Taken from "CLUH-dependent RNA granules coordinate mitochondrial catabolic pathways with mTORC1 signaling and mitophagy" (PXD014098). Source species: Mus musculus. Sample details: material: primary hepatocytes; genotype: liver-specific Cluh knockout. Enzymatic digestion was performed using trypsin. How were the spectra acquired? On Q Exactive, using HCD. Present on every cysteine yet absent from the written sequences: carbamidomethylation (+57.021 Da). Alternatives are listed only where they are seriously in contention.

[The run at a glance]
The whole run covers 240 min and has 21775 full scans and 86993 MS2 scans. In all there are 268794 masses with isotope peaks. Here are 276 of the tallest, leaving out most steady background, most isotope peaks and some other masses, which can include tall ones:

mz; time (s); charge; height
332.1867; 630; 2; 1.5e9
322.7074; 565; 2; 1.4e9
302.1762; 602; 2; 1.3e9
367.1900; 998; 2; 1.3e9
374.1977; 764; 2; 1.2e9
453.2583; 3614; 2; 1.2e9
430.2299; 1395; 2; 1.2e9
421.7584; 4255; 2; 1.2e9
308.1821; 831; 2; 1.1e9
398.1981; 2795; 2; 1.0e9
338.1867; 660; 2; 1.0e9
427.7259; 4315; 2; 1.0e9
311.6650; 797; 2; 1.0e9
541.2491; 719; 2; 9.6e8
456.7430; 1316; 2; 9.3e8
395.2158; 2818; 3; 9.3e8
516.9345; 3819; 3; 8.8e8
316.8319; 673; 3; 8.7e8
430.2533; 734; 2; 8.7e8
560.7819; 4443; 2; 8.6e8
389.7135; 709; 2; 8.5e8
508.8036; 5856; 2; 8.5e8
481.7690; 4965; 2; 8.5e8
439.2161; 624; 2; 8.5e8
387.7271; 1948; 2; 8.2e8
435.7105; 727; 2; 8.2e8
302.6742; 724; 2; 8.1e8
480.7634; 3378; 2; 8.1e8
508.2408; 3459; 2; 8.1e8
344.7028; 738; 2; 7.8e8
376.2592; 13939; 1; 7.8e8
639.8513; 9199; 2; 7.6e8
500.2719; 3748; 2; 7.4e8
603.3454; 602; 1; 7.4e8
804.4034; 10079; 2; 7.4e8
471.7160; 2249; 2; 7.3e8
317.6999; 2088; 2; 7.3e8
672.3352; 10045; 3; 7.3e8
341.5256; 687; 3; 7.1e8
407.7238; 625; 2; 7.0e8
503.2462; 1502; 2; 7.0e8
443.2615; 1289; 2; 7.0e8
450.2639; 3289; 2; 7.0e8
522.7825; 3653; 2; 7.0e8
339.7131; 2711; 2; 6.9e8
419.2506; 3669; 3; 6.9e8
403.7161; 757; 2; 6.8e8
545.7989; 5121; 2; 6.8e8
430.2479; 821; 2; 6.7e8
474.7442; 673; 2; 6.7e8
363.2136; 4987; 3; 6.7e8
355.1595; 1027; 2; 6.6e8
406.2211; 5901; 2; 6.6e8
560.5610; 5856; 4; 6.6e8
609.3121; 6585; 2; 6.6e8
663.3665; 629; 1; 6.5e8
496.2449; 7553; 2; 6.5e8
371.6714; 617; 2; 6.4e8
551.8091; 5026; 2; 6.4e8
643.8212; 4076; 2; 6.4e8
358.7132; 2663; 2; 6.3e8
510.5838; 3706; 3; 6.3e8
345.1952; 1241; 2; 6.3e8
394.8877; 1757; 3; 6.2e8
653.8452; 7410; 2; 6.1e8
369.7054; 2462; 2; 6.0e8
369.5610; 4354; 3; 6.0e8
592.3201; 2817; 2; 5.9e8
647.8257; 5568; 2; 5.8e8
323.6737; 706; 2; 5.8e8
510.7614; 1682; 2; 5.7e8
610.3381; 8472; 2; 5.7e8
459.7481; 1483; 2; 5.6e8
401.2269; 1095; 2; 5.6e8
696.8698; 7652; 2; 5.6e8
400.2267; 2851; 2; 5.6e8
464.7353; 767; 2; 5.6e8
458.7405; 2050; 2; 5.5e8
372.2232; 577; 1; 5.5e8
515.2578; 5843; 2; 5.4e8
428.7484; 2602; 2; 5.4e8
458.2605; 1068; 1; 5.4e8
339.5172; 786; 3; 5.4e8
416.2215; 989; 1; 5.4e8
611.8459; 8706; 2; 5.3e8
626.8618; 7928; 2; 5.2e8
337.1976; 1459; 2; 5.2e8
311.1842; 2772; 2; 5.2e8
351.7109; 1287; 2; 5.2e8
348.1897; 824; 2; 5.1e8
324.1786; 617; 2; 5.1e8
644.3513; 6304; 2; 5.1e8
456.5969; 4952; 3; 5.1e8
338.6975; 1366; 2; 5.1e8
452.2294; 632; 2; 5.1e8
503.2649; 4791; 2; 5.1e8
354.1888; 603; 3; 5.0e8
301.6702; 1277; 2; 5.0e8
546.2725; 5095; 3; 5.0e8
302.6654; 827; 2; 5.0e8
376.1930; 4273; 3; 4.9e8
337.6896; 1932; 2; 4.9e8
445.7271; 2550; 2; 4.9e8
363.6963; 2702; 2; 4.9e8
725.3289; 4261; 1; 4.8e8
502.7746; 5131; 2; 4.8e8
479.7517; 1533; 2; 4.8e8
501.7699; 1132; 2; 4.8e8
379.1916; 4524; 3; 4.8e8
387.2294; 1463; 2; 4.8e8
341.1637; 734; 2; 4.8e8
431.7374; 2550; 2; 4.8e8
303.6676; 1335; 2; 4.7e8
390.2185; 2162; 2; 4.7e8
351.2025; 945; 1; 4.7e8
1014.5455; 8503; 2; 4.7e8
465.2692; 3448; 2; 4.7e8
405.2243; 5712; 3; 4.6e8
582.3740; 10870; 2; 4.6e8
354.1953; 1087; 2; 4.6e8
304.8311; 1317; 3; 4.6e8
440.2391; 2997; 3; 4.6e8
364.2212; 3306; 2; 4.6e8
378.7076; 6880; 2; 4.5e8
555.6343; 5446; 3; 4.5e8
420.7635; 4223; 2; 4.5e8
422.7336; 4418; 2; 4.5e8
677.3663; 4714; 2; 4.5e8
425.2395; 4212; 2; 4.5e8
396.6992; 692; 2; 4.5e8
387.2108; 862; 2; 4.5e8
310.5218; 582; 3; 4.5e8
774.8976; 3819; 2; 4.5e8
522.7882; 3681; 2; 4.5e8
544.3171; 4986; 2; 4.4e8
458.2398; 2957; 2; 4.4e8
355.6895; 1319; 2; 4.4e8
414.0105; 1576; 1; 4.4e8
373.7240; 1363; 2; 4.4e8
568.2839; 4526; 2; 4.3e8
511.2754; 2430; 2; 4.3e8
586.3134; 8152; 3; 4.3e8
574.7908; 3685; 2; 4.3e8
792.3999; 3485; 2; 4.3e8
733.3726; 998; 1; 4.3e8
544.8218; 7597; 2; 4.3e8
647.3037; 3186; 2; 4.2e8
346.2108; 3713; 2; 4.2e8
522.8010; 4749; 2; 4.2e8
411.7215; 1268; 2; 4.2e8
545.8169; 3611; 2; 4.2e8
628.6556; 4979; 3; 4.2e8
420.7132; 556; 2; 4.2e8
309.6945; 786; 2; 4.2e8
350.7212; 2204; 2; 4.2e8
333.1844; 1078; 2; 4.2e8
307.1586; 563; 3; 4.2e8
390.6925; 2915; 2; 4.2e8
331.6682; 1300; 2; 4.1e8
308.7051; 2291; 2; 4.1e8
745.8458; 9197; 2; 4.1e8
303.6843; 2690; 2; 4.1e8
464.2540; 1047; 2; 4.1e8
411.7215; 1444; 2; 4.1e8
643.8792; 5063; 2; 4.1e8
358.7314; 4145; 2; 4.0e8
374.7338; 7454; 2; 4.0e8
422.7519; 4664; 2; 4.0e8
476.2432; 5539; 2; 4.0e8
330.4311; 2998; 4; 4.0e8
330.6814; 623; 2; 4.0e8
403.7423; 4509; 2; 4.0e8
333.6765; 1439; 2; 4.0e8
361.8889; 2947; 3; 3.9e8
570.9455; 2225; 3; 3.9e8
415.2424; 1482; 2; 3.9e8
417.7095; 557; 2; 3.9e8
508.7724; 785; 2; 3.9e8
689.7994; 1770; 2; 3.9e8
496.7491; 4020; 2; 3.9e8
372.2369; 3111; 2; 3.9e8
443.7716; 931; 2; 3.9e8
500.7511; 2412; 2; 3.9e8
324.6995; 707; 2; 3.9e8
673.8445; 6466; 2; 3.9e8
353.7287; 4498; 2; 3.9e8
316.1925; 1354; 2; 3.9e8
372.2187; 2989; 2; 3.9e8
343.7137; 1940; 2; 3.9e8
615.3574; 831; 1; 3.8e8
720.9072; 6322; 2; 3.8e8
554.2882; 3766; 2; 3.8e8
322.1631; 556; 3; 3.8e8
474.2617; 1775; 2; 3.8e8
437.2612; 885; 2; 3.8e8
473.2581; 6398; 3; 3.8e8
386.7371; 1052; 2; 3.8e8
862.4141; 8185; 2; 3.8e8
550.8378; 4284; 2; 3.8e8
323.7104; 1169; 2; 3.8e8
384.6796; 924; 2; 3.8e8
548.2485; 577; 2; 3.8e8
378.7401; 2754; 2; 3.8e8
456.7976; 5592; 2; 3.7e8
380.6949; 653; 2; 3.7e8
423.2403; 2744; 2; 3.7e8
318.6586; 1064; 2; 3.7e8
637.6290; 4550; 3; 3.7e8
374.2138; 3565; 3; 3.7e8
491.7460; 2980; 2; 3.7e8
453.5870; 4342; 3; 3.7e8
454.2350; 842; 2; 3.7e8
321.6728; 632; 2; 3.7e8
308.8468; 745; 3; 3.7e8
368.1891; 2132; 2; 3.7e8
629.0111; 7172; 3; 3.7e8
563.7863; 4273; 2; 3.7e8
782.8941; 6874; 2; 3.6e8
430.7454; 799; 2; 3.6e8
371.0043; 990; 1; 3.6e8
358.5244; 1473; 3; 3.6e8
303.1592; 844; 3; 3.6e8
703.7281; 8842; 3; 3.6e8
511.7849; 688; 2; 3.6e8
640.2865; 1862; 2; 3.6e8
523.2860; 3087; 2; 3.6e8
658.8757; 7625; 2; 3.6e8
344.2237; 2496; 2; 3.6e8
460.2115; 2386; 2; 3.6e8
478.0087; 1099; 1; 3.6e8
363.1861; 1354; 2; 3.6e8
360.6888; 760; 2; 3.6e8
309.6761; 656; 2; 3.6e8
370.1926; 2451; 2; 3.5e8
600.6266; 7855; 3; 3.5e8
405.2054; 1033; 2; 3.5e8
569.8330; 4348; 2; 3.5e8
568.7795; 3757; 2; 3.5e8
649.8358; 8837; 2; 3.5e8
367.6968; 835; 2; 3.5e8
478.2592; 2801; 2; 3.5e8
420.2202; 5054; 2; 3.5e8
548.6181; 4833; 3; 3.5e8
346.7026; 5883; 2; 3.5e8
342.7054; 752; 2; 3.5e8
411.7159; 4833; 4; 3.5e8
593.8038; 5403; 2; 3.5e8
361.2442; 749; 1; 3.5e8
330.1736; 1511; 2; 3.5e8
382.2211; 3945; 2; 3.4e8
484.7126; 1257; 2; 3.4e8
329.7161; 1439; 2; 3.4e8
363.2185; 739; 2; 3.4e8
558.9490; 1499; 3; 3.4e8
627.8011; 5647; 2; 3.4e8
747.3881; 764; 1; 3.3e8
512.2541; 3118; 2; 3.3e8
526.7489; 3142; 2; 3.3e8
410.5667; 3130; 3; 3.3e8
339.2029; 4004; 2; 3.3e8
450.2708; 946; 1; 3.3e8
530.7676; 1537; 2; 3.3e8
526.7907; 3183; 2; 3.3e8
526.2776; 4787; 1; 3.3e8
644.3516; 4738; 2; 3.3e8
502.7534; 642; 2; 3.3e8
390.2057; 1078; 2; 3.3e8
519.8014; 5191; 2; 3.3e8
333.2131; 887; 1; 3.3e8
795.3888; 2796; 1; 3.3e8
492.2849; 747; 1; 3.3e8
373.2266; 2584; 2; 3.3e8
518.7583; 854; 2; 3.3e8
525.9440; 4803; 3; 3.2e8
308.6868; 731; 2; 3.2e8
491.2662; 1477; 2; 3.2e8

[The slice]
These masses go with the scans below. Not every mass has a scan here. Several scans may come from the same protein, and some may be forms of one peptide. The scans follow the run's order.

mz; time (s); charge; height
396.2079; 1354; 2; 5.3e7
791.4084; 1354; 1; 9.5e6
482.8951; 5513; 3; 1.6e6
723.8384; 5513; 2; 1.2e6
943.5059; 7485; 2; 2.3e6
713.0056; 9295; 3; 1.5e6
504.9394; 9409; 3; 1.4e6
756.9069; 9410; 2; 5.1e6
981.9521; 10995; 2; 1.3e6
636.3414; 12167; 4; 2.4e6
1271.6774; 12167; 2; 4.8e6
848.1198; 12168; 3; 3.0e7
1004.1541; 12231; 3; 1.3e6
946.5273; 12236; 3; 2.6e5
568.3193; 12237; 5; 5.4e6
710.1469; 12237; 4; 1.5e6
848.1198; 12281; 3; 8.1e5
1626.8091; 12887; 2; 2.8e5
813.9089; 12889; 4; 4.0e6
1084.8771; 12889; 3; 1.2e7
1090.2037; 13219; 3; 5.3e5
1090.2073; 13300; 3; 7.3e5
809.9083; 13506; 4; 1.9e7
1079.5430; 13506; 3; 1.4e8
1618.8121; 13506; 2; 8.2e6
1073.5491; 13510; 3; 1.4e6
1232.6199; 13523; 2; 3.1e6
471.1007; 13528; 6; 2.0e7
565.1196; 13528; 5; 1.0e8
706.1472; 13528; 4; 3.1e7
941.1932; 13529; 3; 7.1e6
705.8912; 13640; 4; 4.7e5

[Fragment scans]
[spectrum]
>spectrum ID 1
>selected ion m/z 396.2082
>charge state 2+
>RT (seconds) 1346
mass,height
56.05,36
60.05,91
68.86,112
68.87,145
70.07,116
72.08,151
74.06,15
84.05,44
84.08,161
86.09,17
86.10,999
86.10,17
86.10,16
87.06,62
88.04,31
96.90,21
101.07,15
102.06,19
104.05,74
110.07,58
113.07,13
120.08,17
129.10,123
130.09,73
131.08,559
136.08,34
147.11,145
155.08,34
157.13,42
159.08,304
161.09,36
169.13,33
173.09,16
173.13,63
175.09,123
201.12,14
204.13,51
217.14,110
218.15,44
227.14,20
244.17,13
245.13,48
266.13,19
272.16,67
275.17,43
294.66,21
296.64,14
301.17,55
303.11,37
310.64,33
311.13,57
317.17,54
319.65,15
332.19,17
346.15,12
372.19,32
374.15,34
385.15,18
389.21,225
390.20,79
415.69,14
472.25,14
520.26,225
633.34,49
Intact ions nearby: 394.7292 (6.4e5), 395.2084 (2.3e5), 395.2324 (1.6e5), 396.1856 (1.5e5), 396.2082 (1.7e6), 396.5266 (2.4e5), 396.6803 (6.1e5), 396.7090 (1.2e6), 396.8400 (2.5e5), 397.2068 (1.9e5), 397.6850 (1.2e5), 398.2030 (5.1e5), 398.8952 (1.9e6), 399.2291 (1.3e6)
Peptide candidates:
1. SAIMGNAK (prob. 0.99)
Fragment matches: 86.10: Imm-L/I; 131.08: a2; 159.08: b2; 520.26: y5; 389.21: y4; 84.08: Imm-K-NH3; 147.11: y1; 129.10: y1-H2O; 217.14: internal-IM-CO; 60.05: a1; 104.05: Imm-M; 130.09: y1-NH3; 272.16: b3; 87.06: Imm-N; 317.17: y6++; 633.34: y6; 245.13: internal-IM; 218.15: y2; 303.11: internal-MGN; 374.15: internal-MGNA; 372.19: y4-NH3; 332.19: y3; 201.12: y2-NH3; 244.17: a3

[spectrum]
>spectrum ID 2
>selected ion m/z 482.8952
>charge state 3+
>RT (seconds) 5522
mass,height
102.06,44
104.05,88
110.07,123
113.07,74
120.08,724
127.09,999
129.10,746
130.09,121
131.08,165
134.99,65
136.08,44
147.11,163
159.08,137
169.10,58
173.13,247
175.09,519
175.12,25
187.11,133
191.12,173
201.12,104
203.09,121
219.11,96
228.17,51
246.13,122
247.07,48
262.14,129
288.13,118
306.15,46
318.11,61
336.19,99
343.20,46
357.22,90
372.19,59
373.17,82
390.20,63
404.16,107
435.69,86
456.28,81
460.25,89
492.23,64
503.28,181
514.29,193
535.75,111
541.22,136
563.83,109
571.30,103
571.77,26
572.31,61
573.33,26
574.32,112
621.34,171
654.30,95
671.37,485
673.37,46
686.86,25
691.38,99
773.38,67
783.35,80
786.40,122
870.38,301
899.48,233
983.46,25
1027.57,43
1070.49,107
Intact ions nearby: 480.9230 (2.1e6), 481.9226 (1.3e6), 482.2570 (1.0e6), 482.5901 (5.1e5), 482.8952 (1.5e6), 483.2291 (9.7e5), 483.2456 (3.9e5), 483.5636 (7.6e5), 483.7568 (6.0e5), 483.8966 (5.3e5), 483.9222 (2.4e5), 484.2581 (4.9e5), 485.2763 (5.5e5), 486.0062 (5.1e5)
Peptide candidates:
1. GTFASLSELHCD(-18.01)K (prob. 0.85)
Fragment matches: 129.10: y1-H2O; 120.08: Imm-F; 870.38: y7; 131.08: a2; 147.11: y1; 159.08: b2; 541.22: y4; 110.07: Imm-H; 130.09: y1-NH3; 288.13: b3-H2O; 535.75: y9++; 404.16: y3; 1070.49: y9; 654.30: y5; 435.69: y7++; 783.35: y6; 492.23: y8++; 306.15: b3; 102.06: Imm-E; 983.46: y8

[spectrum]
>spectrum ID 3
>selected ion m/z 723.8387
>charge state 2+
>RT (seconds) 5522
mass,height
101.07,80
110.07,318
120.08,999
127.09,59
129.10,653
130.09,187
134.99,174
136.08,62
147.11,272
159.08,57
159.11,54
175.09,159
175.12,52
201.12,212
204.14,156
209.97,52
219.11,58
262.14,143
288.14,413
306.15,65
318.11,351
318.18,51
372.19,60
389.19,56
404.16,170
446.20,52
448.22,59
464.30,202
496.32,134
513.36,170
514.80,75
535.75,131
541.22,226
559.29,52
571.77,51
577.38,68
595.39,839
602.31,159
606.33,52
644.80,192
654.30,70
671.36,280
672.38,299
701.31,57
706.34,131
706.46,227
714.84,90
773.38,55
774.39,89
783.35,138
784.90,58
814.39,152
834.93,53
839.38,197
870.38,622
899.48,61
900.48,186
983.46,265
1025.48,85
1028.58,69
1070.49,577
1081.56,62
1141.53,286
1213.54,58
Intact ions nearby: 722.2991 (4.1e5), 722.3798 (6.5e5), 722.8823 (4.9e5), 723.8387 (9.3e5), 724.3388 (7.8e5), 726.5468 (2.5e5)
The same neutral mass as scan 2, at another charge and at about the same time. The peaks in common include scan 2's y3, y4, y5, y6, y7, y8, y9 and y9++.
Peptide candidates:
1. GTFASLSELHCD(-18.01)K (prob. 0.85)
Fragment matches: 120.08: Imm-F; 129.10: y1-H2O; 870.38: y7; 1070.49: y9; 288.14: b3-H2O; 110.07: Imm-H; 1141.53: y10; 147.11: y1; 983.46: y8; 541.22: y4; 201.12: internal-SL; 644.80: y11++; 130.09: y1-NH3; 404.16: y3; 783.35: y6; 535.75: y9++; 714.84: parent-H2O++; 654.30: y5; 306.15: b3; 219.11: internal-FA; 159.08: b2; 446.20: b5-H2O; 559.29: b6-H2O

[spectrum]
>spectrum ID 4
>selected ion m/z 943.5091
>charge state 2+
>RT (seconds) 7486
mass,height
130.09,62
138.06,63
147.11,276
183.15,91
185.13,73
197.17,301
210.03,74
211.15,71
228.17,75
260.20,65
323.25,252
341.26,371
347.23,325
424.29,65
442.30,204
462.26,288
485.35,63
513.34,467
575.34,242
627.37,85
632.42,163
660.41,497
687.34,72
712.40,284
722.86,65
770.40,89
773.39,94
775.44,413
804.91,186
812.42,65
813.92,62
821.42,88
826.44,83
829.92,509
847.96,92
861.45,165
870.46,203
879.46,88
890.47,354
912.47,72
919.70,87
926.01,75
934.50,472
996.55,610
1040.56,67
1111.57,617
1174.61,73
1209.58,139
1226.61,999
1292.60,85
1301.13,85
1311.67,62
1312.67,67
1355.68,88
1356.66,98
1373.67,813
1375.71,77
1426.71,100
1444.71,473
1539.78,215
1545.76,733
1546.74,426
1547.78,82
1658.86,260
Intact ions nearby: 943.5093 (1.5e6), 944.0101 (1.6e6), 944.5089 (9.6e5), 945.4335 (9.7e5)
Peptide candidates:
1. KVITAFN(+0.98)DGLNHLDSLK (prob. 0.99)
Fragment matches: 1226.61: y11; 1373.67: y12; 1545.76: y14; 1111.57: y10; 996.55: y9; 829.92: y15++; 660.41: b6; 1444.71: y13; 934.50: parent-H2O++; 513.34: b5; 775.44: b7; 341.26: b3; 890.47: b8; 347.23: y3; 462.26: y4; 712.40: y6; 147.11: y1; 1658.86: y15; 323.25: b3-H2O; 575.34: y5; 1539.78: b14; 442.30: b4; 870.46: b16++; 804.91: b15-H2O++; 861.45: b16-H2O++; 632.42: a6; 1209.58: y11-NH3; 1426.71: y13-H2O; 1356.66: y12-NH3; 773.39: y14++; 770.40: b14++; 821.42: y15-NH3++; 879.46: y16++; 1355.68: y12-H2O; 826.44: y7; 228.17: b2; 1174.61: b11; 687.34: y12++; 211.15: b2-NH3; 1312.67: b12 isotope; 260.20: y2; 424.29: b4-H2O; 722.86: y13++; 485.35: a5; 1311.67: b12; 130.09: y1-NH3; 813.92: b15++

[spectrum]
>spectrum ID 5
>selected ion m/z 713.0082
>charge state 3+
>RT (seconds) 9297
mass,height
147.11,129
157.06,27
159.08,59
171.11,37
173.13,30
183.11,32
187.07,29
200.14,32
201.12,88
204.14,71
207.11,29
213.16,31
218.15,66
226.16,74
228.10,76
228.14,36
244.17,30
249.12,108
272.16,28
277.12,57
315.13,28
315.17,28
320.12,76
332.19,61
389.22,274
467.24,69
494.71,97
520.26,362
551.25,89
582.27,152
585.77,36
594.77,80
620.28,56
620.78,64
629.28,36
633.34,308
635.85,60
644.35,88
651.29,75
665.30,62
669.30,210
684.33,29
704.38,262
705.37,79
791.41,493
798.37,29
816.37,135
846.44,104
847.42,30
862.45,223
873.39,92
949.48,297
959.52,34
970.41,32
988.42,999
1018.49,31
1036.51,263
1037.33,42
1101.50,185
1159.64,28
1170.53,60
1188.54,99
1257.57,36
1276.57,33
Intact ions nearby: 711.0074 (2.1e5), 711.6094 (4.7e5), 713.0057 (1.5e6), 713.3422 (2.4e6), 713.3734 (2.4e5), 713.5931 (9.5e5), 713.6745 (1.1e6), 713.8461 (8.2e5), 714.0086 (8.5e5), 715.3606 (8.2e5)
Against scan 1, the neutral mass is about 1345.60 Da heavier. Shared peaks include that scan's y1, y2, y3, y4, y5 and y6.
Peptide candidates:
1. RYFDSFGDLSSASAIMGNAK (prob. 0.99)
Fragment matches: 988.42: b8; 791.41: y8; 520.26: y5; 633.34: y6; 949.48: y10; 389.22: y4; 1036.51: y11; 704.38: y7; 862.45: y9; 669.30: b5; 1101.50: b9; 582.27: b4; 816.37: b6; 147.11: y1; 1188.54: b10; 494.71: b8++; 873.39: b7; 551.25: b9++; 201.12: y2-NH3; 594.77: b10++; 320.12: internal-FGD; 651.29: b5-H2O; 467.24: b3; 218.15: y2; 332.19: y3; 1170.53: b10-H2O; 159.08: internal-SA; 585.77: b10-H2O++; 1257.57: b11-H2O; 629.28: b11-H2O++; 200.14: y2-H2O; 970.41: b8-H2O; 1018.49: y11-H2O; 798.37: b6-H2O; 315.17: y3-NH3; 272.16: internal-SAI

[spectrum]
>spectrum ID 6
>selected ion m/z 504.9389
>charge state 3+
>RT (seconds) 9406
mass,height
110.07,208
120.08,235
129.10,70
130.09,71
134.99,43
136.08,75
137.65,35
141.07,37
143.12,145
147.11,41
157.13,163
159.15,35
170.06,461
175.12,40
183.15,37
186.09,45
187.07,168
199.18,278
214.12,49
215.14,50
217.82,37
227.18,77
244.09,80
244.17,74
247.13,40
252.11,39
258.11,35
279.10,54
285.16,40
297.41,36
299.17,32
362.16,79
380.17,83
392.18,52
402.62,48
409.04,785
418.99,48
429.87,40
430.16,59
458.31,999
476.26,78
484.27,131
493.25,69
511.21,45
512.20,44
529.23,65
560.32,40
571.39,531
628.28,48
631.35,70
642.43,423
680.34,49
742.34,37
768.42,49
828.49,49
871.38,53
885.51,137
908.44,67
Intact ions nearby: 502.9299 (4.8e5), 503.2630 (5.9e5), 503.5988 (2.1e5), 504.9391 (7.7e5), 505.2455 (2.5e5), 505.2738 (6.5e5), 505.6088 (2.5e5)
Peptide candidates:
1. VNADEVGGEALGRLL (prob. 0.99)
Fragment matches: 458.31: y4; 571.39: y5; 642.43: y6; 885.51: y9; 244.09: internal-GGE; 227.18: y2-H2O; 529.23: b5; 430.16: internal-NADE; 871.38: b9; 214.12: b2; 828.49: y8; 628.28: b6; 511.21: b5-H2O; 512.20: b5-NH3; 285.16: b3; 742.34: b8; 258.11: internal-GEA

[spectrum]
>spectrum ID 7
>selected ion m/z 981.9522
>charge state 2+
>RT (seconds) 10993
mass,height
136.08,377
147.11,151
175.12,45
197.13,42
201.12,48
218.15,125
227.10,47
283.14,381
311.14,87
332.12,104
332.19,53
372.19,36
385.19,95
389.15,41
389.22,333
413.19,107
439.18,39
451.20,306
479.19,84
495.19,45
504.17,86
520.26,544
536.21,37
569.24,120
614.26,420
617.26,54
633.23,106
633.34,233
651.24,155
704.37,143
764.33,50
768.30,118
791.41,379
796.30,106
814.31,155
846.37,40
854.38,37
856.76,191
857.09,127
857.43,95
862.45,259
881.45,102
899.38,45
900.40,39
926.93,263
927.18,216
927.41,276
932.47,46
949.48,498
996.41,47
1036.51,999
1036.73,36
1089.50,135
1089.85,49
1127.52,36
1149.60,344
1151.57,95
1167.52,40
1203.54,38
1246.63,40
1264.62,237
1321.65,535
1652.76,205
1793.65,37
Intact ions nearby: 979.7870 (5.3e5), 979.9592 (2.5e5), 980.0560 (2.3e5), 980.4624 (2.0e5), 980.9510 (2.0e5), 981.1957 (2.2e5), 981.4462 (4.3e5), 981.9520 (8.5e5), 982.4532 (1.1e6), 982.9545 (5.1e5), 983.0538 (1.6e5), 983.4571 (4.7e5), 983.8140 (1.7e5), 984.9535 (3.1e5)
Compared with scan 5, the neutral mass is about 174.11 Da lighter. Recurring here: scan 5's y4, y5, y6, y7, y8, y9, y10 and y11. Shifted by that mass: that scan's b5 to 495.19 (b4 here), b8 to 814.31 (b7 here).
Peptide candidates:
1. YFD(-18.01)SFGDLSSASAIMGNAK (prob. 0.65)
2. YFDS(-18.01)FGDLSSASAIMGNAK (prob. 0.25)
Fragment matches for the leading candidate: 1036.51: y11; 520.26: y5; 1321.65: y14; 949.48: y10; 283.14: a2; 791.41: y8; 136.08: Imm-Y; 1149.60: y12; 389.22: y4; 862.45: y9; 1264.62: y13; 633.34: y6; 1652.76: y17; 814.31: b7; 147.11: y1; 704.37: y7; 218.15: y2; 796.30: b7-H2O; 332.12: internal-FD(-18.01)S; 311.14: b2; 479.19: internal-FD(-18.01)SF; 332.19: y3; 201.12: y2-NH3; 996.41: b9-H2O; 495.19: b4; 389.15: internal-D(-18.01)SFG; 372.19: y4-NH3

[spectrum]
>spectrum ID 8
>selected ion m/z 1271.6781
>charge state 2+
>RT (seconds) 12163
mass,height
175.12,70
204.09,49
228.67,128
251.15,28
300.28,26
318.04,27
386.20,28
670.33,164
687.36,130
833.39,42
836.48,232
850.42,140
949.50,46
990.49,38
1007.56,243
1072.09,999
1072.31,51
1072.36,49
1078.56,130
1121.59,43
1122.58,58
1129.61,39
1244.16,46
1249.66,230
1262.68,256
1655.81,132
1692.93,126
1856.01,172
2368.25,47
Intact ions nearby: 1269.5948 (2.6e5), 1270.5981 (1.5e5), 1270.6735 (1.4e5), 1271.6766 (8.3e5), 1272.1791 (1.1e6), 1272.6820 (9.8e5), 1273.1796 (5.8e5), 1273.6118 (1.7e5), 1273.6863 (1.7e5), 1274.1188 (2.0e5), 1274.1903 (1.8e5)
Peptide candidates:
1. VNADEVGGEALGRLLVVYPWTQR (prob. 0.90)
Fragment matches: 1072.09: y19++; 1262.68: parent-H2O++; 1007.56: y18++; 836.48: y14++; 1856.01: b18; 670.33: y5-NH3; 850.42: y6; 687.36: y5; 1692.93: b17; 175.12: y1; 2368.25: b22; 949.50: y7; 833.39: y6-NH3; 1129.61: y20++

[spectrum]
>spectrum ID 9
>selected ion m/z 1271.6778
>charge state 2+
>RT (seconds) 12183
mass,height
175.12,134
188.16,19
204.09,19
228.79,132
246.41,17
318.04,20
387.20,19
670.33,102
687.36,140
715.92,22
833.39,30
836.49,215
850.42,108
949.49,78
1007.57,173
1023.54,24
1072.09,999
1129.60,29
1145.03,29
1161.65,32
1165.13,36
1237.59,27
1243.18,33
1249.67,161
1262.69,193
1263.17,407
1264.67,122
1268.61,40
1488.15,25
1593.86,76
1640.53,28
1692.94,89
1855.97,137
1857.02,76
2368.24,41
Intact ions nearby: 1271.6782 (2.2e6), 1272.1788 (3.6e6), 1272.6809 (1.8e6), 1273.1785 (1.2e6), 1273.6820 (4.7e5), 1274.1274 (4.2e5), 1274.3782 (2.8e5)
Same precursor as scan 8 and at about the same time. Recurring here: scan 8's y1, y5, y6, y7, y14++, y18++, y19++ and y20++.
Peptide candidates:
1. VNADEVGGEALGRLLVVYPWTQR (prob. 0.99)
Fragment matches: 1072.09: y19++; 1263.17: parent-NH3++; 836.49: y14++; 1262.69: parent-H2O++; 1007.57: y18++; 687.36: y5; 1855.97: b18; 175.12: y1; 850.42: y6; 670.33: y5-NH3; 1692.94: b17; 949.49: y7; 1593.86: b16; 2368.24: b22; 1268.61: b13; 1165.13: y21++; 1161.65: y9; 833.39: y6-NH3; 1129.60: y20++; 715.92: y11++; 387.20: y3-NH3

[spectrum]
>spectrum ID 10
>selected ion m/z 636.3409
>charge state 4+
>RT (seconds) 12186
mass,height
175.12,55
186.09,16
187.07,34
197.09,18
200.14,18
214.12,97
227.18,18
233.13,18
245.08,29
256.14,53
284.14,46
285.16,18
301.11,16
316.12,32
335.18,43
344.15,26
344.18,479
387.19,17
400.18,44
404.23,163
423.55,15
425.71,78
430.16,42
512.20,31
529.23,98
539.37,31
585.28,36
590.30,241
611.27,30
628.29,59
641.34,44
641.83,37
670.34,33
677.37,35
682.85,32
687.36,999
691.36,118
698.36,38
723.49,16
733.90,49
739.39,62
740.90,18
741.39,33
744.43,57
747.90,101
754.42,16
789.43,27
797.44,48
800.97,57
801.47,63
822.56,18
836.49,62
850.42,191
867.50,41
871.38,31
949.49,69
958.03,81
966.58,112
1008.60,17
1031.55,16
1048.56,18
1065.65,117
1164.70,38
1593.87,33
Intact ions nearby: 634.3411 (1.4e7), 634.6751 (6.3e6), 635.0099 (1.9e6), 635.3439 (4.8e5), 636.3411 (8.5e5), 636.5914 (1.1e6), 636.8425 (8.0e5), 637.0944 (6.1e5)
Same neutral mass as scan 9, at another charge and at about the same time. Shared peaks include that scan's b16, y1, y5, y6, y7 and y14++.
Peptide candidates:
1. VNADEVGGEALGRLLVVYPWTQR (prob. 0.99)
Fragment matches: 687.36: y5; 344.18: y5++; 590.30: y4; 850.42: y6; 404.23: y3; 691.36: b14++; 747.90: b15++; 529.23: b5; 214.12: b2; 958.03: y17++; 425.71: y6++; 949.49: y7; 801.47: y13++ isotope; 739.39: b15-NH3++; 836.49: y14++; 628.29: b6; 744.43: y12++; 800.97: y13++; 175.12: y1; 256.14: internal-PW-CO; 797.44: b16++; 284.14: internal-PW; 400.18: b4; 335.18: y5-H2O++; 430.16: internal-NADE; 187.07: internal-AD; 1593.87: b16; 670.34: y5-NH3; 682.85: b14-NH3++; 316.12: internal-ADE; 512.20: b5-NH3; 871.38: b9; 611.27: b6-NH3; 245.08: internal-DE; 344.15: internal-DEV; 227.18: internal-LL; 1048.56: y8; 197.09: b2-NH3; 285.16: b3; 186.09: internal-NA; 301.11: internal-NAD

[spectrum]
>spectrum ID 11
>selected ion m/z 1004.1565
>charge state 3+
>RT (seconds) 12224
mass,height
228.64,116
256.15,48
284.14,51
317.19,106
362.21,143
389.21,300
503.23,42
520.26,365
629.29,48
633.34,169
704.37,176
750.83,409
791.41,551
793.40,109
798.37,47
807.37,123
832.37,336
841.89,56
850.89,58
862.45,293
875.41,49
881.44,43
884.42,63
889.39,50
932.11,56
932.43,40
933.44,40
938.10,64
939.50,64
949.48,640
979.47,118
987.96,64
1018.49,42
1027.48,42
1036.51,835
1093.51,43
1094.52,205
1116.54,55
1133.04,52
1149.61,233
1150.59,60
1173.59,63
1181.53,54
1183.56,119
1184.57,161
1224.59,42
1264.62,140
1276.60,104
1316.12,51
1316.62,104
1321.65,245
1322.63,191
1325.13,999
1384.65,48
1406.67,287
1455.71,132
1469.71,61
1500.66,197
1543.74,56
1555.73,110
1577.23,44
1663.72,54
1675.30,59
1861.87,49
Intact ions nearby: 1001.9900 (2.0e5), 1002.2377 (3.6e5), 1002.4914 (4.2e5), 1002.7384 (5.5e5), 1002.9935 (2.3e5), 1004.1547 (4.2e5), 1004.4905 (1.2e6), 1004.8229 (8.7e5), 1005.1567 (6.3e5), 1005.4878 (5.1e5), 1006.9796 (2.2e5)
Relative to scan 5, this peptide measures about 873.44 Da heavier. Recurring here: that scan's y4, y5, y6, y7, y8, y9, y10 and y11. Shifted by that mass, divided by the ion's charge: scan 5's b4 to 1455.71 (b11 here), b8 to 1861.87 (b15 here), b9++ to 987.96 (b16++ here).
Peptide candidates:
1. VVYPWTQRYFDSFGDLSSASAIMGNAK (prob. 0.99)
Fragment matches: 1325.13: y24++; 1036.51: y11; 949.48: y10; 791.41: y8; 520.26: y5; 389.21: y4; 862.45: y9; 1406.67: y25++; 1321.65: y14; 1149.61: y12; 704.37: y7; 633.34: y6; 362.21: b3; 1264.62: y13; 1455.71: b11; 1183.56: y22++; 979.47: b16-NH3++; 1555.73: y16; 1316.62: y24-NH3++; 1276.60: y23++; 987.96: b16++; 938.10: y25+++; 1133.04: y21++; 284.14: internal-PW; 1316.12: y24-H2O++; 1861.87: b15; 256.15: internal-PW-CO; 1018.49: y11-H2O; 503.23: y5-NH3

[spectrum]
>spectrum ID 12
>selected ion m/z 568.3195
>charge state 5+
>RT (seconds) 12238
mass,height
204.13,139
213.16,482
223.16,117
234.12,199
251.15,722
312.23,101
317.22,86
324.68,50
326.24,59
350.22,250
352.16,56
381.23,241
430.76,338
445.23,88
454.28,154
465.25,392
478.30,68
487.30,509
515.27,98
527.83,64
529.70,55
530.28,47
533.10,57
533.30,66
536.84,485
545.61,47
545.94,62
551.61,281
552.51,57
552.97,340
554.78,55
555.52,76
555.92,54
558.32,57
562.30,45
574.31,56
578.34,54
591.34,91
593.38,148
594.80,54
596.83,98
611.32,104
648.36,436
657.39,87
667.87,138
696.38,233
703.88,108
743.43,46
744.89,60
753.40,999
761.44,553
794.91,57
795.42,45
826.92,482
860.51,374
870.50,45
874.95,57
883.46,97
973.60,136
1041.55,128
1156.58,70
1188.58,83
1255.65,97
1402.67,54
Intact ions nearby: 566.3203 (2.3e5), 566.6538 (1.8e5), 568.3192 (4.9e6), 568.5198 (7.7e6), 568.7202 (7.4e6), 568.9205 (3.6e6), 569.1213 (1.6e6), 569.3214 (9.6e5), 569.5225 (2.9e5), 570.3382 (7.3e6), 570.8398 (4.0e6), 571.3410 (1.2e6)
Peptide candidates:
1. LHVDPENFRLLGNM(+15.99)IVIVLGHHLGK (prob. 0.99)
Fragment matches: 753.40: b13++; 251.15: b2; 761.44: y7; 487.30: y9++; 536.84: y10++; 213.16: internal-IV; 826.92: b14++; 648.36: y6; 465.25: b4; 860.51: y8; 430.76: y8++; 551.61: b14+++; 350.22: b3; 381.23: y7++; 696.38: b12++; 454.28: y4; 593.38: y11++; 204.13: y2; 667.87: b11++; 973.60: y9; 223.16: a2; 611.32: b10++; 312.23: internal-VIV; 883.46: b15++; 591.34: y5; 445.23: internal-LGHH; 317.22: y3; 555.52: parent-CH4SO^5; 744.89: b13-NH3++; 326.24: internal-IVI; 874.95: b15-NH3++; 574.31: y5-NH3; 352.16: internal-HVD; 554.78: b9++; 324.68: y6++; 562.30: b5

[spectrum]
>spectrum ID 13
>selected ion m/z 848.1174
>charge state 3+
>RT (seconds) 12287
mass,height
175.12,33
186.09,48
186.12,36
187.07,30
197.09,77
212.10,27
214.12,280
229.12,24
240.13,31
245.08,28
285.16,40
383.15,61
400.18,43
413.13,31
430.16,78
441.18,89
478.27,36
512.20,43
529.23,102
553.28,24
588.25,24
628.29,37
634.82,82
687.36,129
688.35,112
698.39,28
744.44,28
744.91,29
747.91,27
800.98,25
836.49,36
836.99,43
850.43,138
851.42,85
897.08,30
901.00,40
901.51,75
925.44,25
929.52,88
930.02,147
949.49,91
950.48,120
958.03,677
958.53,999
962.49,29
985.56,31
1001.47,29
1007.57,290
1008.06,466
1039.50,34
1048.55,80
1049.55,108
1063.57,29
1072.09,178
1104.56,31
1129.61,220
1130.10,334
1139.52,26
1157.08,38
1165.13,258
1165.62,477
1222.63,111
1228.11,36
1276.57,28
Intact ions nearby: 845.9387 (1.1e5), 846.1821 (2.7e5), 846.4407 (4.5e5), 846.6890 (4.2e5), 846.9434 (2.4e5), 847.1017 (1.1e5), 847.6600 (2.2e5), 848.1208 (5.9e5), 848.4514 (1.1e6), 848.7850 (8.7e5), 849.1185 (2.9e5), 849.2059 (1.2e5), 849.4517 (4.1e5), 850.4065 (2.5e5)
Same neutral mass as scan 10, at another charge, but 2 min later. Shared peaks include scan 10's y5, y6, y7, y8, y12++, y13++, y14++ and y17++.
Peptide candidates:
1. VNADEVGGEALGRLLVVYPWTQR (prob. 0.99)
Fragment matches: 958.53: y17++ isotope; 958.03: y17++; 1165.62: y21++ isotope; 1007.57: y18++; 214.12: b2; 1165.13: y21++; 1129.61: y20++; 1072.09: y19++; 930.02: y16++ isotope; 850.43: y6; 687.36: y5; 529.23: b5; 949.49: y7; 929.52: y16++; 634.82: b13++; 1048.55: y8; 430.16: internal-NADE; 197.09: b2-NH3; 901.51: y15++ isotope; 383.15: b4-NH3; 186.09: internal-NA; 836.99: y14++ isotope; 512.20: b5-NH3; 400.18: b4; 285.16: b3; 901.00: y15++; 628.29: b6; 836.49: y14++; 186.12: a2; 175.12: y1; 187.07: internal-AD; 1063.57: y19-NH3++; 245.08: internal-DE; 744.44: y12++; 747.91: b15++; 800.98: y13++; 229.12: internal-EV

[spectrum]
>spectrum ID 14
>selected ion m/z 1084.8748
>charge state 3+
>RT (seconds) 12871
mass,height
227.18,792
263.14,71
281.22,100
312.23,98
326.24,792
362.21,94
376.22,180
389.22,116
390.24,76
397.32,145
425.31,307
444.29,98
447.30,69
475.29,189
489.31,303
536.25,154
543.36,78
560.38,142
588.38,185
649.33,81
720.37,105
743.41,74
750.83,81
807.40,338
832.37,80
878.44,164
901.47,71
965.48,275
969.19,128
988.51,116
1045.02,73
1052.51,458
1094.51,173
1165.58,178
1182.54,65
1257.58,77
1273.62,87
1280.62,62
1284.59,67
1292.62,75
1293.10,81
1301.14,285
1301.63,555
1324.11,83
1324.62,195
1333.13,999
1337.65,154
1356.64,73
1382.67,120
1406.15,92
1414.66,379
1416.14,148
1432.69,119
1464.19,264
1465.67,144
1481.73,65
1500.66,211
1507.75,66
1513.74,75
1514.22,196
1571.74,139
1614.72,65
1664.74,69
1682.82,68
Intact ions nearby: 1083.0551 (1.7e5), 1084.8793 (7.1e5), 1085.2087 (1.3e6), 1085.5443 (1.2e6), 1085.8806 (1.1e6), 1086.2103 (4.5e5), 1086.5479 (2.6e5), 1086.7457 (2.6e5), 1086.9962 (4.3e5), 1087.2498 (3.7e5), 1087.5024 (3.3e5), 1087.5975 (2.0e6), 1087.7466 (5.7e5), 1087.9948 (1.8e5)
Peptide candidates:
1. LLVVYPWTQRYFDSFGDLSSASAIM(+15.99)GNAK (prob. 0.99)
Fragment matches: 1333.13: y24++; 227.18: b2; 326.24: b3; 1052.51: y11; 1414.66: y25++; 807.40: y8; 425.31: b4; 965.48: y10; 1464.19: y26++; 1324.62: y24-NH3++; 475.29: internal-LVVY; 588.38: b5; 1165.58: y12; 878.44: y9; 1337.65: y14; 536.25: y5; 397.32: a4; 560.38: a5; 1571.74: y16; 988.51: y11-CH4SO; 389.22: y4; 720.37: y7; 312.23: internal-LVV; 362.21: internal-VVY; 1406.15: y25-NH3++; 1324.11: y24-H2O++; 649.33: y6; 1513.74: y27++; 743.41: y8-CH4SO; 263.14: internal-VY; 901.47: y10-CH4SO; 1284.59: y23++; 1507.75: y16-CH4SO; 1481.73: y27-CH4SO++; 1280.62: y13

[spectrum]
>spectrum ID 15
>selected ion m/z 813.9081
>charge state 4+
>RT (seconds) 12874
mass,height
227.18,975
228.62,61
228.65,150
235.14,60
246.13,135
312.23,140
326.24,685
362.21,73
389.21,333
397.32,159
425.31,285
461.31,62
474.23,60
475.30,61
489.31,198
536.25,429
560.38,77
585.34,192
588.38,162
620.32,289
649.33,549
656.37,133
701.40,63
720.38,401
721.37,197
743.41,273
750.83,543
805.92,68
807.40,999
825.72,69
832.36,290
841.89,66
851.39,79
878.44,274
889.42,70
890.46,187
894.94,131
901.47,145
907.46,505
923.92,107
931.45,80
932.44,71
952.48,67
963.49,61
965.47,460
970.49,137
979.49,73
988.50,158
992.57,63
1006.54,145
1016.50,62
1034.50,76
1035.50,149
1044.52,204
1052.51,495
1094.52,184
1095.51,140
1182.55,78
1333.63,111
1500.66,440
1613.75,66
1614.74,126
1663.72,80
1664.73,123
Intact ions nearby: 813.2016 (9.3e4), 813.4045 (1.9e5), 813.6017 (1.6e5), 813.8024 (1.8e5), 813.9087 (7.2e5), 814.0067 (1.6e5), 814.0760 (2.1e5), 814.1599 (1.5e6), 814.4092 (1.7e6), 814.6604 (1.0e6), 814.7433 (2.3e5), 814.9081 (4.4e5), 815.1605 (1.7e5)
The same neutral mass as scan 14, in a different charge state and at about the same time. Recurring here: that scan's y4, y5, y6, y7, y8, y9, y10 and y11.
Peptide candidates:
1. LLVVYPWTQRYFDSFGDLSSASAIM(+15.99)GNAK (prob. 0.90)
Fragment matches: 807.40: y8; 227.18: b2; 326.24: b3; 649.33: y6; 1052.51: y11; 965.47: y10; 536.25: y5; 720.38: y7; 389.21: y4; 425.31: b4; 878.44: y9; 743.41: y8-CH4SO; 1044.52: b17++; 585.34: y6-CH4SO; 588.38: b5; 397.32: a4; 1035.50: b17-H2O++; 312.23: internal-LVV; 656.37: y7-CH4SO; 1182.55: y22-H2O++; 560.38: a5; 1034.50: y11-H2O; 362.21: internal-VVY; 701.40: b11-H2O++; 475.30: internal-LVVY; 474.23: y10-H2O++

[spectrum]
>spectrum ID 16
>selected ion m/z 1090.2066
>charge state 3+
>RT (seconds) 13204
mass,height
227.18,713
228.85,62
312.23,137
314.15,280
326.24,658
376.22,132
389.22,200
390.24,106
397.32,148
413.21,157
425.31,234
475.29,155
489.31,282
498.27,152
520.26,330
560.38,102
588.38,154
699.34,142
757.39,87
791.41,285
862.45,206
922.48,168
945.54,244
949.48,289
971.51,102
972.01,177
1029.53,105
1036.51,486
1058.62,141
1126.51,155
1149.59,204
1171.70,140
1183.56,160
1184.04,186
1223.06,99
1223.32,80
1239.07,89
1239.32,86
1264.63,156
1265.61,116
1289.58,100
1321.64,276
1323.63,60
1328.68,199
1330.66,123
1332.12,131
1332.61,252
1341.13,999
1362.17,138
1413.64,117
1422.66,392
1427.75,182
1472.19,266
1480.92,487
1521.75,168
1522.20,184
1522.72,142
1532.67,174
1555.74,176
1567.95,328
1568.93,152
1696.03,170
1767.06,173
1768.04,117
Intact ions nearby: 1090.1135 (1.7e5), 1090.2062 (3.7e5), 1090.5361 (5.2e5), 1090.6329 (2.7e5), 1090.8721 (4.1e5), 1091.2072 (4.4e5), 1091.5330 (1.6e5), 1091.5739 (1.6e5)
Against scan 15, the neutral mass is about 15.99 Da heavier. The peaks in common include that scan's b2, b3, b4, b5 and y4.
Peptide candidates:
1. LLVVYPW(+31.99)TQRYFDSFGDLSSASAIMGNAK (prob. 0.85)
Fragment matches: 1341.13: y24++; 227.18: b2; 326.24: b3; 1036.51: y11; 1422.66: y25++; 520.26: y5; 949.48: y10; 791.41: y8; 1321.64: y14; 1472.19: y26++; 1332.61: y24-NH3++; 425.31: b4; 862.45: y9; 1149.59: y12; 389.22: y4; 1555.74: y16; 1183.56: y22++; 1264.63: y13; 475.29: internal-LVVY; 588.38: b5; 397.32: a4; 312.23: internal-LVV; 1332.12: y24-H2O++; 1413.64: y25-H2O++; 560.38: a5

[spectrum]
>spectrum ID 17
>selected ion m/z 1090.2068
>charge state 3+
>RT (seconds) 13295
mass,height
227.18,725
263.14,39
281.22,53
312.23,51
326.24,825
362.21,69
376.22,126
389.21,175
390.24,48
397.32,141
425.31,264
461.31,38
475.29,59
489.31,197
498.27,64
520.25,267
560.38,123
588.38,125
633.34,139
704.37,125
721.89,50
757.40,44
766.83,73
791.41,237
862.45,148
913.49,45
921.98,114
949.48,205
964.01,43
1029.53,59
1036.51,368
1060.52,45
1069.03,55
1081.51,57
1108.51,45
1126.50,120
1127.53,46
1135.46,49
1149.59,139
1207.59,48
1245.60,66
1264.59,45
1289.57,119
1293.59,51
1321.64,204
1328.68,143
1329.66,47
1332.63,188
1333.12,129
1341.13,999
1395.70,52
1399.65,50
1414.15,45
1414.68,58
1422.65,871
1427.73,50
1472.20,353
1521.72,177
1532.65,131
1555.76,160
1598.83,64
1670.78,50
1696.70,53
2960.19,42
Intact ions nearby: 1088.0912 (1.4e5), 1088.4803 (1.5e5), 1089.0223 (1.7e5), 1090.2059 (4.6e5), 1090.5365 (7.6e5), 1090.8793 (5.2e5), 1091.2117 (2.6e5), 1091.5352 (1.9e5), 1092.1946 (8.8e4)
The same precursor as scan 16, but 2 min later. Recurring here: scan 16's y10, y11, y12, y14, y16, y24++, y25++ and y26++.
Peptide candidates:
1. LLVVYPW(+31.99)TQRYFDSFGDLSSASAIMGNAK (prob. 0.80)
Fragment matches: 1341.13: y24++; 1422.65: y25++; 326.24: b3; 227.18: b2; 1036.51: y11; 1472.20: y26++; 520.25: y5; 425.31: b4; 791.41: y8; 949.48: y10; 1321.64: y14; 1521.72: y27++; 389.21: y4; 1555.76: y16; 862.45: y9; 397.32: a4; 1149.59: y12; 633.34: y6; 588.38: b5; 704.37: y7; 560.38: a5; 362.21: internal-VVY; 1598.83: b12; 475.29: internal-LVVY; 312.23: internal-LVV; 1670.78: y17; 1414.15: y25-NH3++; 1060.52: b17++; 263.14: internal-VY

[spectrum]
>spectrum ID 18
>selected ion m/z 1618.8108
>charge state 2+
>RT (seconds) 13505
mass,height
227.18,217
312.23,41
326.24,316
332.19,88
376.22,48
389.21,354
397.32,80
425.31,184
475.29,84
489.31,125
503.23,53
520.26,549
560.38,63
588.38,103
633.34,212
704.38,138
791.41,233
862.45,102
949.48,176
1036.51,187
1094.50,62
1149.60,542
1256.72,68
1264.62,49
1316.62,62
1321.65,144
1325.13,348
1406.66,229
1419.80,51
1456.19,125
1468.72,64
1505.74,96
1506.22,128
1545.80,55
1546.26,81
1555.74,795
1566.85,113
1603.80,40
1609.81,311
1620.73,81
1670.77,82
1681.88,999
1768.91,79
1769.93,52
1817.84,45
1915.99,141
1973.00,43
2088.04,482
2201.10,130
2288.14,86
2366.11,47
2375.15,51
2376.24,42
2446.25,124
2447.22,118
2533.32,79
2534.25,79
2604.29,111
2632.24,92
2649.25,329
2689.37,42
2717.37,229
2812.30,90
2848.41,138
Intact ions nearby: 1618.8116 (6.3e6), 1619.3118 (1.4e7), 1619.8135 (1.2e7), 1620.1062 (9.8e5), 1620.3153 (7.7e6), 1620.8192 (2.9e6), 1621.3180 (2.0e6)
Against scan 14, this peptide measures about 16.00 Da lighter. The peaks in common include scan 14's b2, b3, b4, b5 and y4. Shifted by that mass: scan 14's y5 to 520.26, y6 to 633.34, y7 to 704.38, y8 to 791.41, y9 to 862.45.
Peptide candidates:
1. LLVVYPWTQRYFDSFGDLSSASAIMGNAK (prob. 0.99)
Fragment matches: 1681.88: b13; 1555.74: y16; 520.26: y5; 1149.60: y12; 2088.04: b17; 389.21: y4; 1325.13: y24++; 2649.25: y24; 326.24: b3; 1609.81: parent-H2O++; 791.41: y8; 1406.66: y25++; 2717.37: b24; 227.18: b2; 633.34: y6; 1036.51: y11; 425.31: b4; 949.48: y10; 1321.65: y14; 1915.99: b15; 704.38: y7; 2848.41: b25; 2201.10: b18; 1456.19: y26++; 1566.85: b12; 2604.29: b23; 588.38: b5; 862.45: y9; 2632.24: y24-NH3; 2812.30: y25; 332.19: y3; 2288.14: b19; 475.29: internal-LVVY; 1670.77: y17; 397.32: a4; 1768.91: b14; 1256.72: b10; 1468.72: y15; 560.38: a5; 1316.62: y24-NH3++; 503.23: y5-NH3; 1264.62: y13; 2366.11: y22; 1817.84: y18; 1973.00: b16; 2689.37: a24; 312.23: internal-LVV

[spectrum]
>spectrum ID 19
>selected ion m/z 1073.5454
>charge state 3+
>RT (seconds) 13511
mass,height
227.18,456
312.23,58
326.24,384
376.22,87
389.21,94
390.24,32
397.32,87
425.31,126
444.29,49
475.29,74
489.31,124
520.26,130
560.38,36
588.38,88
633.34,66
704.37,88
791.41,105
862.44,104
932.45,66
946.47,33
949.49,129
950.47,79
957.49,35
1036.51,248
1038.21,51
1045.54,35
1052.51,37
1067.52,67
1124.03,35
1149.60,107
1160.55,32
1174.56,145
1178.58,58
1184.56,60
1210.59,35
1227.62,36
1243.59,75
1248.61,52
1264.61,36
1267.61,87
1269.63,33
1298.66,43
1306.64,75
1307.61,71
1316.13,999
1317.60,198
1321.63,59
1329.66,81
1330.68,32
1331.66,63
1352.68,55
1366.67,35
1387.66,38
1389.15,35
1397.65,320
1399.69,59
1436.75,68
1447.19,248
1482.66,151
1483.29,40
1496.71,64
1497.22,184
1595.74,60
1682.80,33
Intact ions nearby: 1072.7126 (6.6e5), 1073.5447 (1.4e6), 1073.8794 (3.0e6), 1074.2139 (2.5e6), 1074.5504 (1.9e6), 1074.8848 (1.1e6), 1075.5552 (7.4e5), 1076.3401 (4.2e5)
Against scan 18, this peptide measures about 17.99 Da lighter. Recurring here: scan 18's y7, y8, y9, y10, y11, y12, y13 and y14. Shifted by that mass, divided by the ion's charge: scan 18's y24++ to 1316.13, y25++ to 1397.65, y26++ to 1447.19.
Peptide candidates:
1. LLVVYPWTQRYFD(-18.01)SFGDLSSASAIMGNAK (prob. 0.55)
2. LLVVYPWTQRYFDS(-18.01)FGDLSSASAIMGNAK (prob. 0.20)
Fragment matches for the leading candidate: 1316.13: y24++; 227.18: b2; 326.24: b3; 1397.65: y25++; 1036.51: y11; 1447.19: y26++; 1497.22: y27++ isotope; 1174.56: y22++; 520.26: y5; 949.49: y10; 425.31: b4; 1149.60: y12; 791.41: y8; 862.44: y9; 389.21: y4; 704.37: y7; 588.38: b5; 397.32: a4; 1267.61: y23++; 475.29: internal-LVVY; 1307.61: y24-NH3++; 1067.52: parent-H2O+++; 932.45: y10-NH3; 633.34: y6; 1496.71: y27++; 1321.63: y14; 312.23: internal-LVV; 1264.61: y13; 560.38: a5; 1124.03: y21++; 1389.15: y25-NH3++

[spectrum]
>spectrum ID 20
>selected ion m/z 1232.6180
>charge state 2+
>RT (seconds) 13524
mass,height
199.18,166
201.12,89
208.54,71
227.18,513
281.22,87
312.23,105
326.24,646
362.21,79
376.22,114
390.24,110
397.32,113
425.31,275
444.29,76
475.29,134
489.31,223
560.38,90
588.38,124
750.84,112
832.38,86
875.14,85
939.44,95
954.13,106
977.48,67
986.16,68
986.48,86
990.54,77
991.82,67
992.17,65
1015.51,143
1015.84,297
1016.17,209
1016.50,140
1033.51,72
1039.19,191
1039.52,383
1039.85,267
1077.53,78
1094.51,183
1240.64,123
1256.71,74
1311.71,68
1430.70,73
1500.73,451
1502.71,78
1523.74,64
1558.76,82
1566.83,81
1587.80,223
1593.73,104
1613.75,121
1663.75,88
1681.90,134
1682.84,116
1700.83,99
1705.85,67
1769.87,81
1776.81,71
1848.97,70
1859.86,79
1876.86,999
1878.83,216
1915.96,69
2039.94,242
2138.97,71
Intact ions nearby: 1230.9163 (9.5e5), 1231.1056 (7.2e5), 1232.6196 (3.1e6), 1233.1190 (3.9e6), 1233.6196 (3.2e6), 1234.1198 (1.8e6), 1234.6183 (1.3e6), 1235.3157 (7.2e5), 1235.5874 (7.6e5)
Compared with scan 18, this peptide measures about 772.39 Da lighter. Shared peaks include that scan's b2, b3, b4, b5, b10, b12, b13 and b15. Shifted by that mass: that scan's y22 to 1593.73 (y14 here), y24 to 1876.86 (y16 here), y25 to 2039.94 (y17 here).
Peptide candidates:
1. LLVVYPWTQRYFDSFGDLSSA (prob. 0.90)
Fragment matches: 1876.86: y16; 326.24: b3; 227.18: b2; 425.31: b4; 2039.94: y17; 199.18: a2; 1681.90: b13; 475.29: internal-LVVY; 588.38: b5; 397.32: a4; 312.23: internal-LVV; 1593.73: y14; 560.38: a5; 1566.83: b12; 362.21: internal-VVY; 1859.86: y16-NH3; 1256.71: b10; 2138.97: y18; 1915.96: b15

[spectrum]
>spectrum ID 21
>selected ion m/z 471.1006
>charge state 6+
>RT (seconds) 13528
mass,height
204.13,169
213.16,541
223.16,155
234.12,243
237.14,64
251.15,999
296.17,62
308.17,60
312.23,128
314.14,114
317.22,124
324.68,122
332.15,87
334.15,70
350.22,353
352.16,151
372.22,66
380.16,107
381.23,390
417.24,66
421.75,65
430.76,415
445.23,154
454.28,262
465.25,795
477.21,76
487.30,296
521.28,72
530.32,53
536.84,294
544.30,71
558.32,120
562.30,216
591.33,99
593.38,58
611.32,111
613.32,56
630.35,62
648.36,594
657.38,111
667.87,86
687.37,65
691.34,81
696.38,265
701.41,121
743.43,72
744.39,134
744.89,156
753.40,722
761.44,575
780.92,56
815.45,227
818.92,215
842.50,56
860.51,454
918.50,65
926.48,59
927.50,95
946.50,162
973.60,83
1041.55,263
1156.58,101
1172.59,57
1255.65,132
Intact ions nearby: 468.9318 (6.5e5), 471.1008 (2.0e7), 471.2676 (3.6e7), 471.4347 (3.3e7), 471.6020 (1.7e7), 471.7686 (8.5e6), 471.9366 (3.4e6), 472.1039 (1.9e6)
Relative to scan 12, this peptide measures about 16.00 Da lighter. The peaks in common include that scan's y7, y7++, y8, y8++, y9, y9++, y10++ and y11++. Moved by the same mass, divided by the ion's charge: scan 12's b14++ to 818.92.
Peptide candidates:
1. LHVDPENFRLLGNMIVIVLGHHLGK (prob. 0.99)
Fragment matches: 251.15: b2; 465.25: b4; 753.40: b13++; 648.36: y6; 761.44: y7; 213.16: internal-IV; 860.51: y8; 430.76: y8++; 381.23: y7++; 350.22: b3; 487.30: y9++; 536.84: y10++; 696.38: b12++; 454.28: y4; 562.30: b5; 818.92: b14++; 204.13: y2; 744.89: b13-NH3++; 223.16: a2; 445.23: internal-LGHH; 352.16: internal-HVD; 744.39: b13-H2O++; 312.23: internal-VIV; 317.22: y3; 324.68: y6++; 611.32: b10++; 591.33: y5; 332.15: internal-GHH; 667.87: b11++; 973.60: y9; 691.34: b6; 687.37: b12-H2O++; 237.14: internal-HV; 296.17: y5++; 308.17: internal-LGH; 593.38: y11++

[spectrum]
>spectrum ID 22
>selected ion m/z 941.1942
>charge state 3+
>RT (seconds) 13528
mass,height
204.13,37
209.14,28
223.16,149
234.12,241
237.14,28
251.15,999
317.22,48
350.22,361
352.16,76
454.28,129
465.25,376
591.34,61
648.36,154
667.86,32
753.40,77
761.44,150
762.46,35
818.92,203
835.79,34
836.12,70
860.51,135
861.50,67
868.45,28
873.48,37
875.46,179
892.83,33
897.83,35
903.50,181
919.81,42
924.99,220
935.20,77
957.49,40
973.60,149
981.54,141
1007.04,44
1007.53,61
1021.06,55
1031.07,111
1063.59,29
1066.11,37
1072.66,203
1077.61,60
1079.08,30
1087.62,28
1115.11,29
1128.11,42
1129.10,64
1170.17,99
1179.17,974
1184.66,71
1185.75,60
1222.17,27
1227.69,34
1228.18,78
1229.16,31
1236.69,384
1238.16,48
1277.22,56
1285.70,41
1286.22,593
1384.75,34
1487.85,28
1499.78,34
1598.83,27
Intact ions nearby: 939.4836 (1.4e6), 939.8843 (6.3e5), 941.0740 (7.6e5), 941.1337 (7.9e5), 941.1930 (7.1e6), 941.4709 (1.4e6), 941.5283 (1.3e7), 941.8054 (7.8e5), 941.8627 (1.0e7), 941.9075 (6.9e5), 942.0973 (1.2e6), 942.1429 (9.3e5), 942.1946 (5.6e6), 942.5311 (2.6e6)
The same neutral mass as scan 21, in a different charge state and at about the same time. Recurring here: that scan's y2, y3, y4, y5, y6, y7, y8 and y9.
Peptide candidates:
1. LHVDPENFRLLGNMIVIVLGHHLGK (prob. 0.99)
Fragment matches: 251.15: b2; 1179.17: y21++; 1286.22: y23++; 1236.69: y22++; 465.25: b4; 350.22: b3; 924.99: b16++; 818.92: b14++; 1072.66: y10; 903.50: y24+++; 875.46: b15++; 648.36: y6; 761.44: y7; 223.16: a2; 973.60: y9; 981.54: b17++; 860.51: y8; 454.28: y4; 1031.07: b18++; 1170.17: y21-H2O++; 1228.18: y22-NH3++; 753.40: b13++; 935.20: parent-H2O+++; 352.16: internal-HVD; 1184.66: b21++; 591.34: y5; 1185.75: y11; 1277.22: y23-H2O++; 317.22: y3; 1066.11: y19++; 204.13: y2; 1227.69: y22-H2O++; 667.86: b11++; 1087.62: b19++; 1487.85: y14; 209.14: internal-HV-CO; 237.14: internal-HV

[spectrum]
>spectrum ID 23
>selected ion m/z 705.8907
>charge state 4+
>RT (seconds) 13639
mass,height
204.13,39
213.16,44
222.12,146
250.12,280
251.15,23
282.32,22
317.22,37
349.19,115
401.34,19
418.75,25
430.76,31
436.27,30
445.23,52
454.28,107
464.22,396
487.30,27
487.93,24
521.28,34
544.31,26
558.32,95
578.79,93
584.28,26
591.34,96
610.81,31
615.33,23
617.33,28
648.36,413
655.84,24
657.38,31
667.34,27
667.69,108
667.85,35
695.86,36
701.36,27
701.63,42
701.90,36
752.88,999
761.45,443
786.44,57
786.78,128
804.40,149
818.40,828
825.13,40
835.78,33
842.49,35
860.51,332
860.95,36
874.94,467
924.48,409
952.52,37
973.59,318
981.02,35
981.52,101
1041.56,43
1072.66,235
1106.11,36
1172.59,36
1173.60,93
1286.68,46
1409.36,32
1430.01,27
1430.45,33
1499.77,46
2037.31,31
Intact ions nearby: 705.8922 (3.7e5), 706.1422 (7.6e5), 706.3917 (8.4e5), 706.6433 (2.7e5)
Peptide candidates:
1. LH(+15.99)VDPEN(-17.03)FRLLGNMIVIVLGHHLGK (prob. 0.35)
Fragment matches: 752.88: b13++; 818.40: b14++; 874.94: b15++; 761.45: y7; 648.36: y6; 924.48: b16++; 860.51: y8; 973.59: y9; 1072.66: y10; 454.28: y4; 591.34: y5; 445.23: b11+++; 213.16: internal-IV; 701.63: parent-NH3++++; 204.13: y2; 317.22: y3; 695.86: b12++; 667.85: b11++ isotope; 981.02: b17++; 610.81: b10++; 430.76: y8++; 436.27: y4-H2O; 487.30: y9++; 667.34: b11++; 251.15: internal-HL

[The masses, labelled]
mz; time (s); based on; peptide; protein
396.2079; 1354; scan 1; SAIMGNAK; Hbb-b1 (or a close relative)
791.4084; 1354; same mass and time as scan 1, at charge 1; SAIMGNAK; Hbb-b1 (or a close relative)
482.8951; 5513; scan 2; GTFASLSELHCD(-18.01)K; Hbb-b1 (or a close relative)
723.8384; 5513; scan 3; GTFASLSELHCD(-18.01)K; Hbb-b1 (or a close relative)
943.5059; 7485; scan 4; KVITAFN(+0.98)DGLNHLDSLK; Hbb-b1 (or a close relative)
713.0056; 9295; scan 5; RYFDSFGDLSSASAIMGNAK; Hbb-b1 (or a close relative)
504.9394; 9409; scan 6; VNADEVGGEALGRLL; a variant or close relative of Hbb-b1
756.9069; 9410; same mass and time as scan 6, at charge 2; VNADEVGGEALGRLL; a variant or close relative of Hbb-b1
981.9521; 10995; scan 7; YFD(-18.01)SFGDLSSASAIMGNAK (site uncertain); Hbb-b1 (or a close relative)
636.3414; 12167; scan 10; VNADEVGGEALGRLLVVYPWTQR; a variant or close relative of Hbb-b1
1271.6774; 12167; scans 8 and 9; VNADEVGGEALGRLLVVYPWTQR; a variant or close relative of Hbb-b1
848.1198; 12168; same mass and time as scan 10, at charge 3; VNADEVGGEALGRLLVVYPWTQR; a variant or close relative of Hbb-b1
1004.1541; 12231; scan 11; VVYPWTQRYFDSFGDLSSASAIMGNAK; Hbb-b1 (or a close relative)
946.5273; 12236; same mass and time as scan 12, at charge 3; LHVDPENFRLLGNM(+15.99)IVIVLGHHLGK; Hbb-b1 (or a close relative)
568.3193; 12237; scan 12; LHVDPENFRLLGNM(+15.99)IVIVLGHHLGK; Hbb-b1 (or a close relative)
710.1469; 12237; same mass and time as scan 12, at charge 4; LHVDPENFRLLGNM(+15.99)IVIVLGHHLGK; Hbb-b1 (or a close relative)
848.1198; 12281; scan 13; VNADEVGGEALGRLLVVYPWTQR; a variant or close relative of Hbb-b1
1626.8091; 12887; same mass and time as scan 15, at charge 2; LLVVYPWTQRYFDSFGDLSSASAIM(+15.99)GNAK; Hbb-b1 (or a close relative)
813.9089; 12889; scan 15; LLVVYPWTQRYFDSFGDLSSASAIM(+15.99)GNAK; Hbb-b1 (or a close relative)
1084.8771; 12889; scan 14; LLVVYPWTQRYFDSFGDLSSASAIM(+15.99)GNAK; Hbb-b1 (or a close relative)
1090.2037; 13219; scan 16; LLVVYPW(+31.99)TQRYFDSFGDLSSASAIMGNAK; Hbb-b1 (or a close relative)
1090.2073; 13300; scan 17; LLVVYPW(+31.99)TQRYFDSFGDLSSASAIMGNAK (uncertain); Hbb-b1 (or a close relative), if the peptide is right
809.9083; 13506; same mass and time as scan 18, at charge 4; LLVVYPWTQRYFDSFGDLSSASAIMGNAK; Hbb-b1 (or a close relative)
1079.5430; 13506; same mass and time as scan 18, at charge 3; LLVVYPWTQRYFDSFGDLSSASAIMGNAK; Hbb-b1 (or a close relative)
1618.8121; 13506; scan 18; LLVVYPWTQRYFDSFGDLSSASAIMGNAK; Hbb-b1 (or a close relative)
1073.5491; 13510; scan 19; LLVVYPWTQRYFD(-18.01)SFGDLSSASAIMGNAK (uncertain); Hbb-b1 (or a close relative), if the peptide is right
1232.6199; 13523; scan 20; LLVVYPWTQRYFDSFGDLSSA; Hbb-b1 (or a close relative)
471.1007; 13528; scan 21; LHVDPENFRLLGNMIVIVLGHHLGK; Hbb-b1 (or a close relative)
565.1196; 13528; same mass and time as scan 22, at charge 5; LHVDPENFRLLGNMIVIVLGHHLGK; Hbb-b1 (or a close relative)
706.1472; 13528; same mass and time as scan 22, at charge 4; LHVDPENFRLLGNMIVIVLGHHLGK; Hbb-b1 (or a close relative)
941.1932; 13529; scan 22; LHVDPENFRLLGNMIVIVLGHHLGK; Hbb-b1 (or a close relative)
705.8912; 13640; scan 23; LH(+15.99)VDPEN(-17.03)FRLLGNMIVIVLGHHLGK (only a guess); Hbb-b1 (or a close relative), if the peptide is right

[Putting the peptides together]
- Scans 1, 2, 3, 4, 5, 6, 7, 8, 9, 10, 11, 12, 13, 14, 15, 16, 18, 20, 21 and 22: 11 peptides of Hemoglobin subunit beta-1 (Hbb-b1, P02088) or of its close relatives. Scans 17, 19 and 23 may belong here too.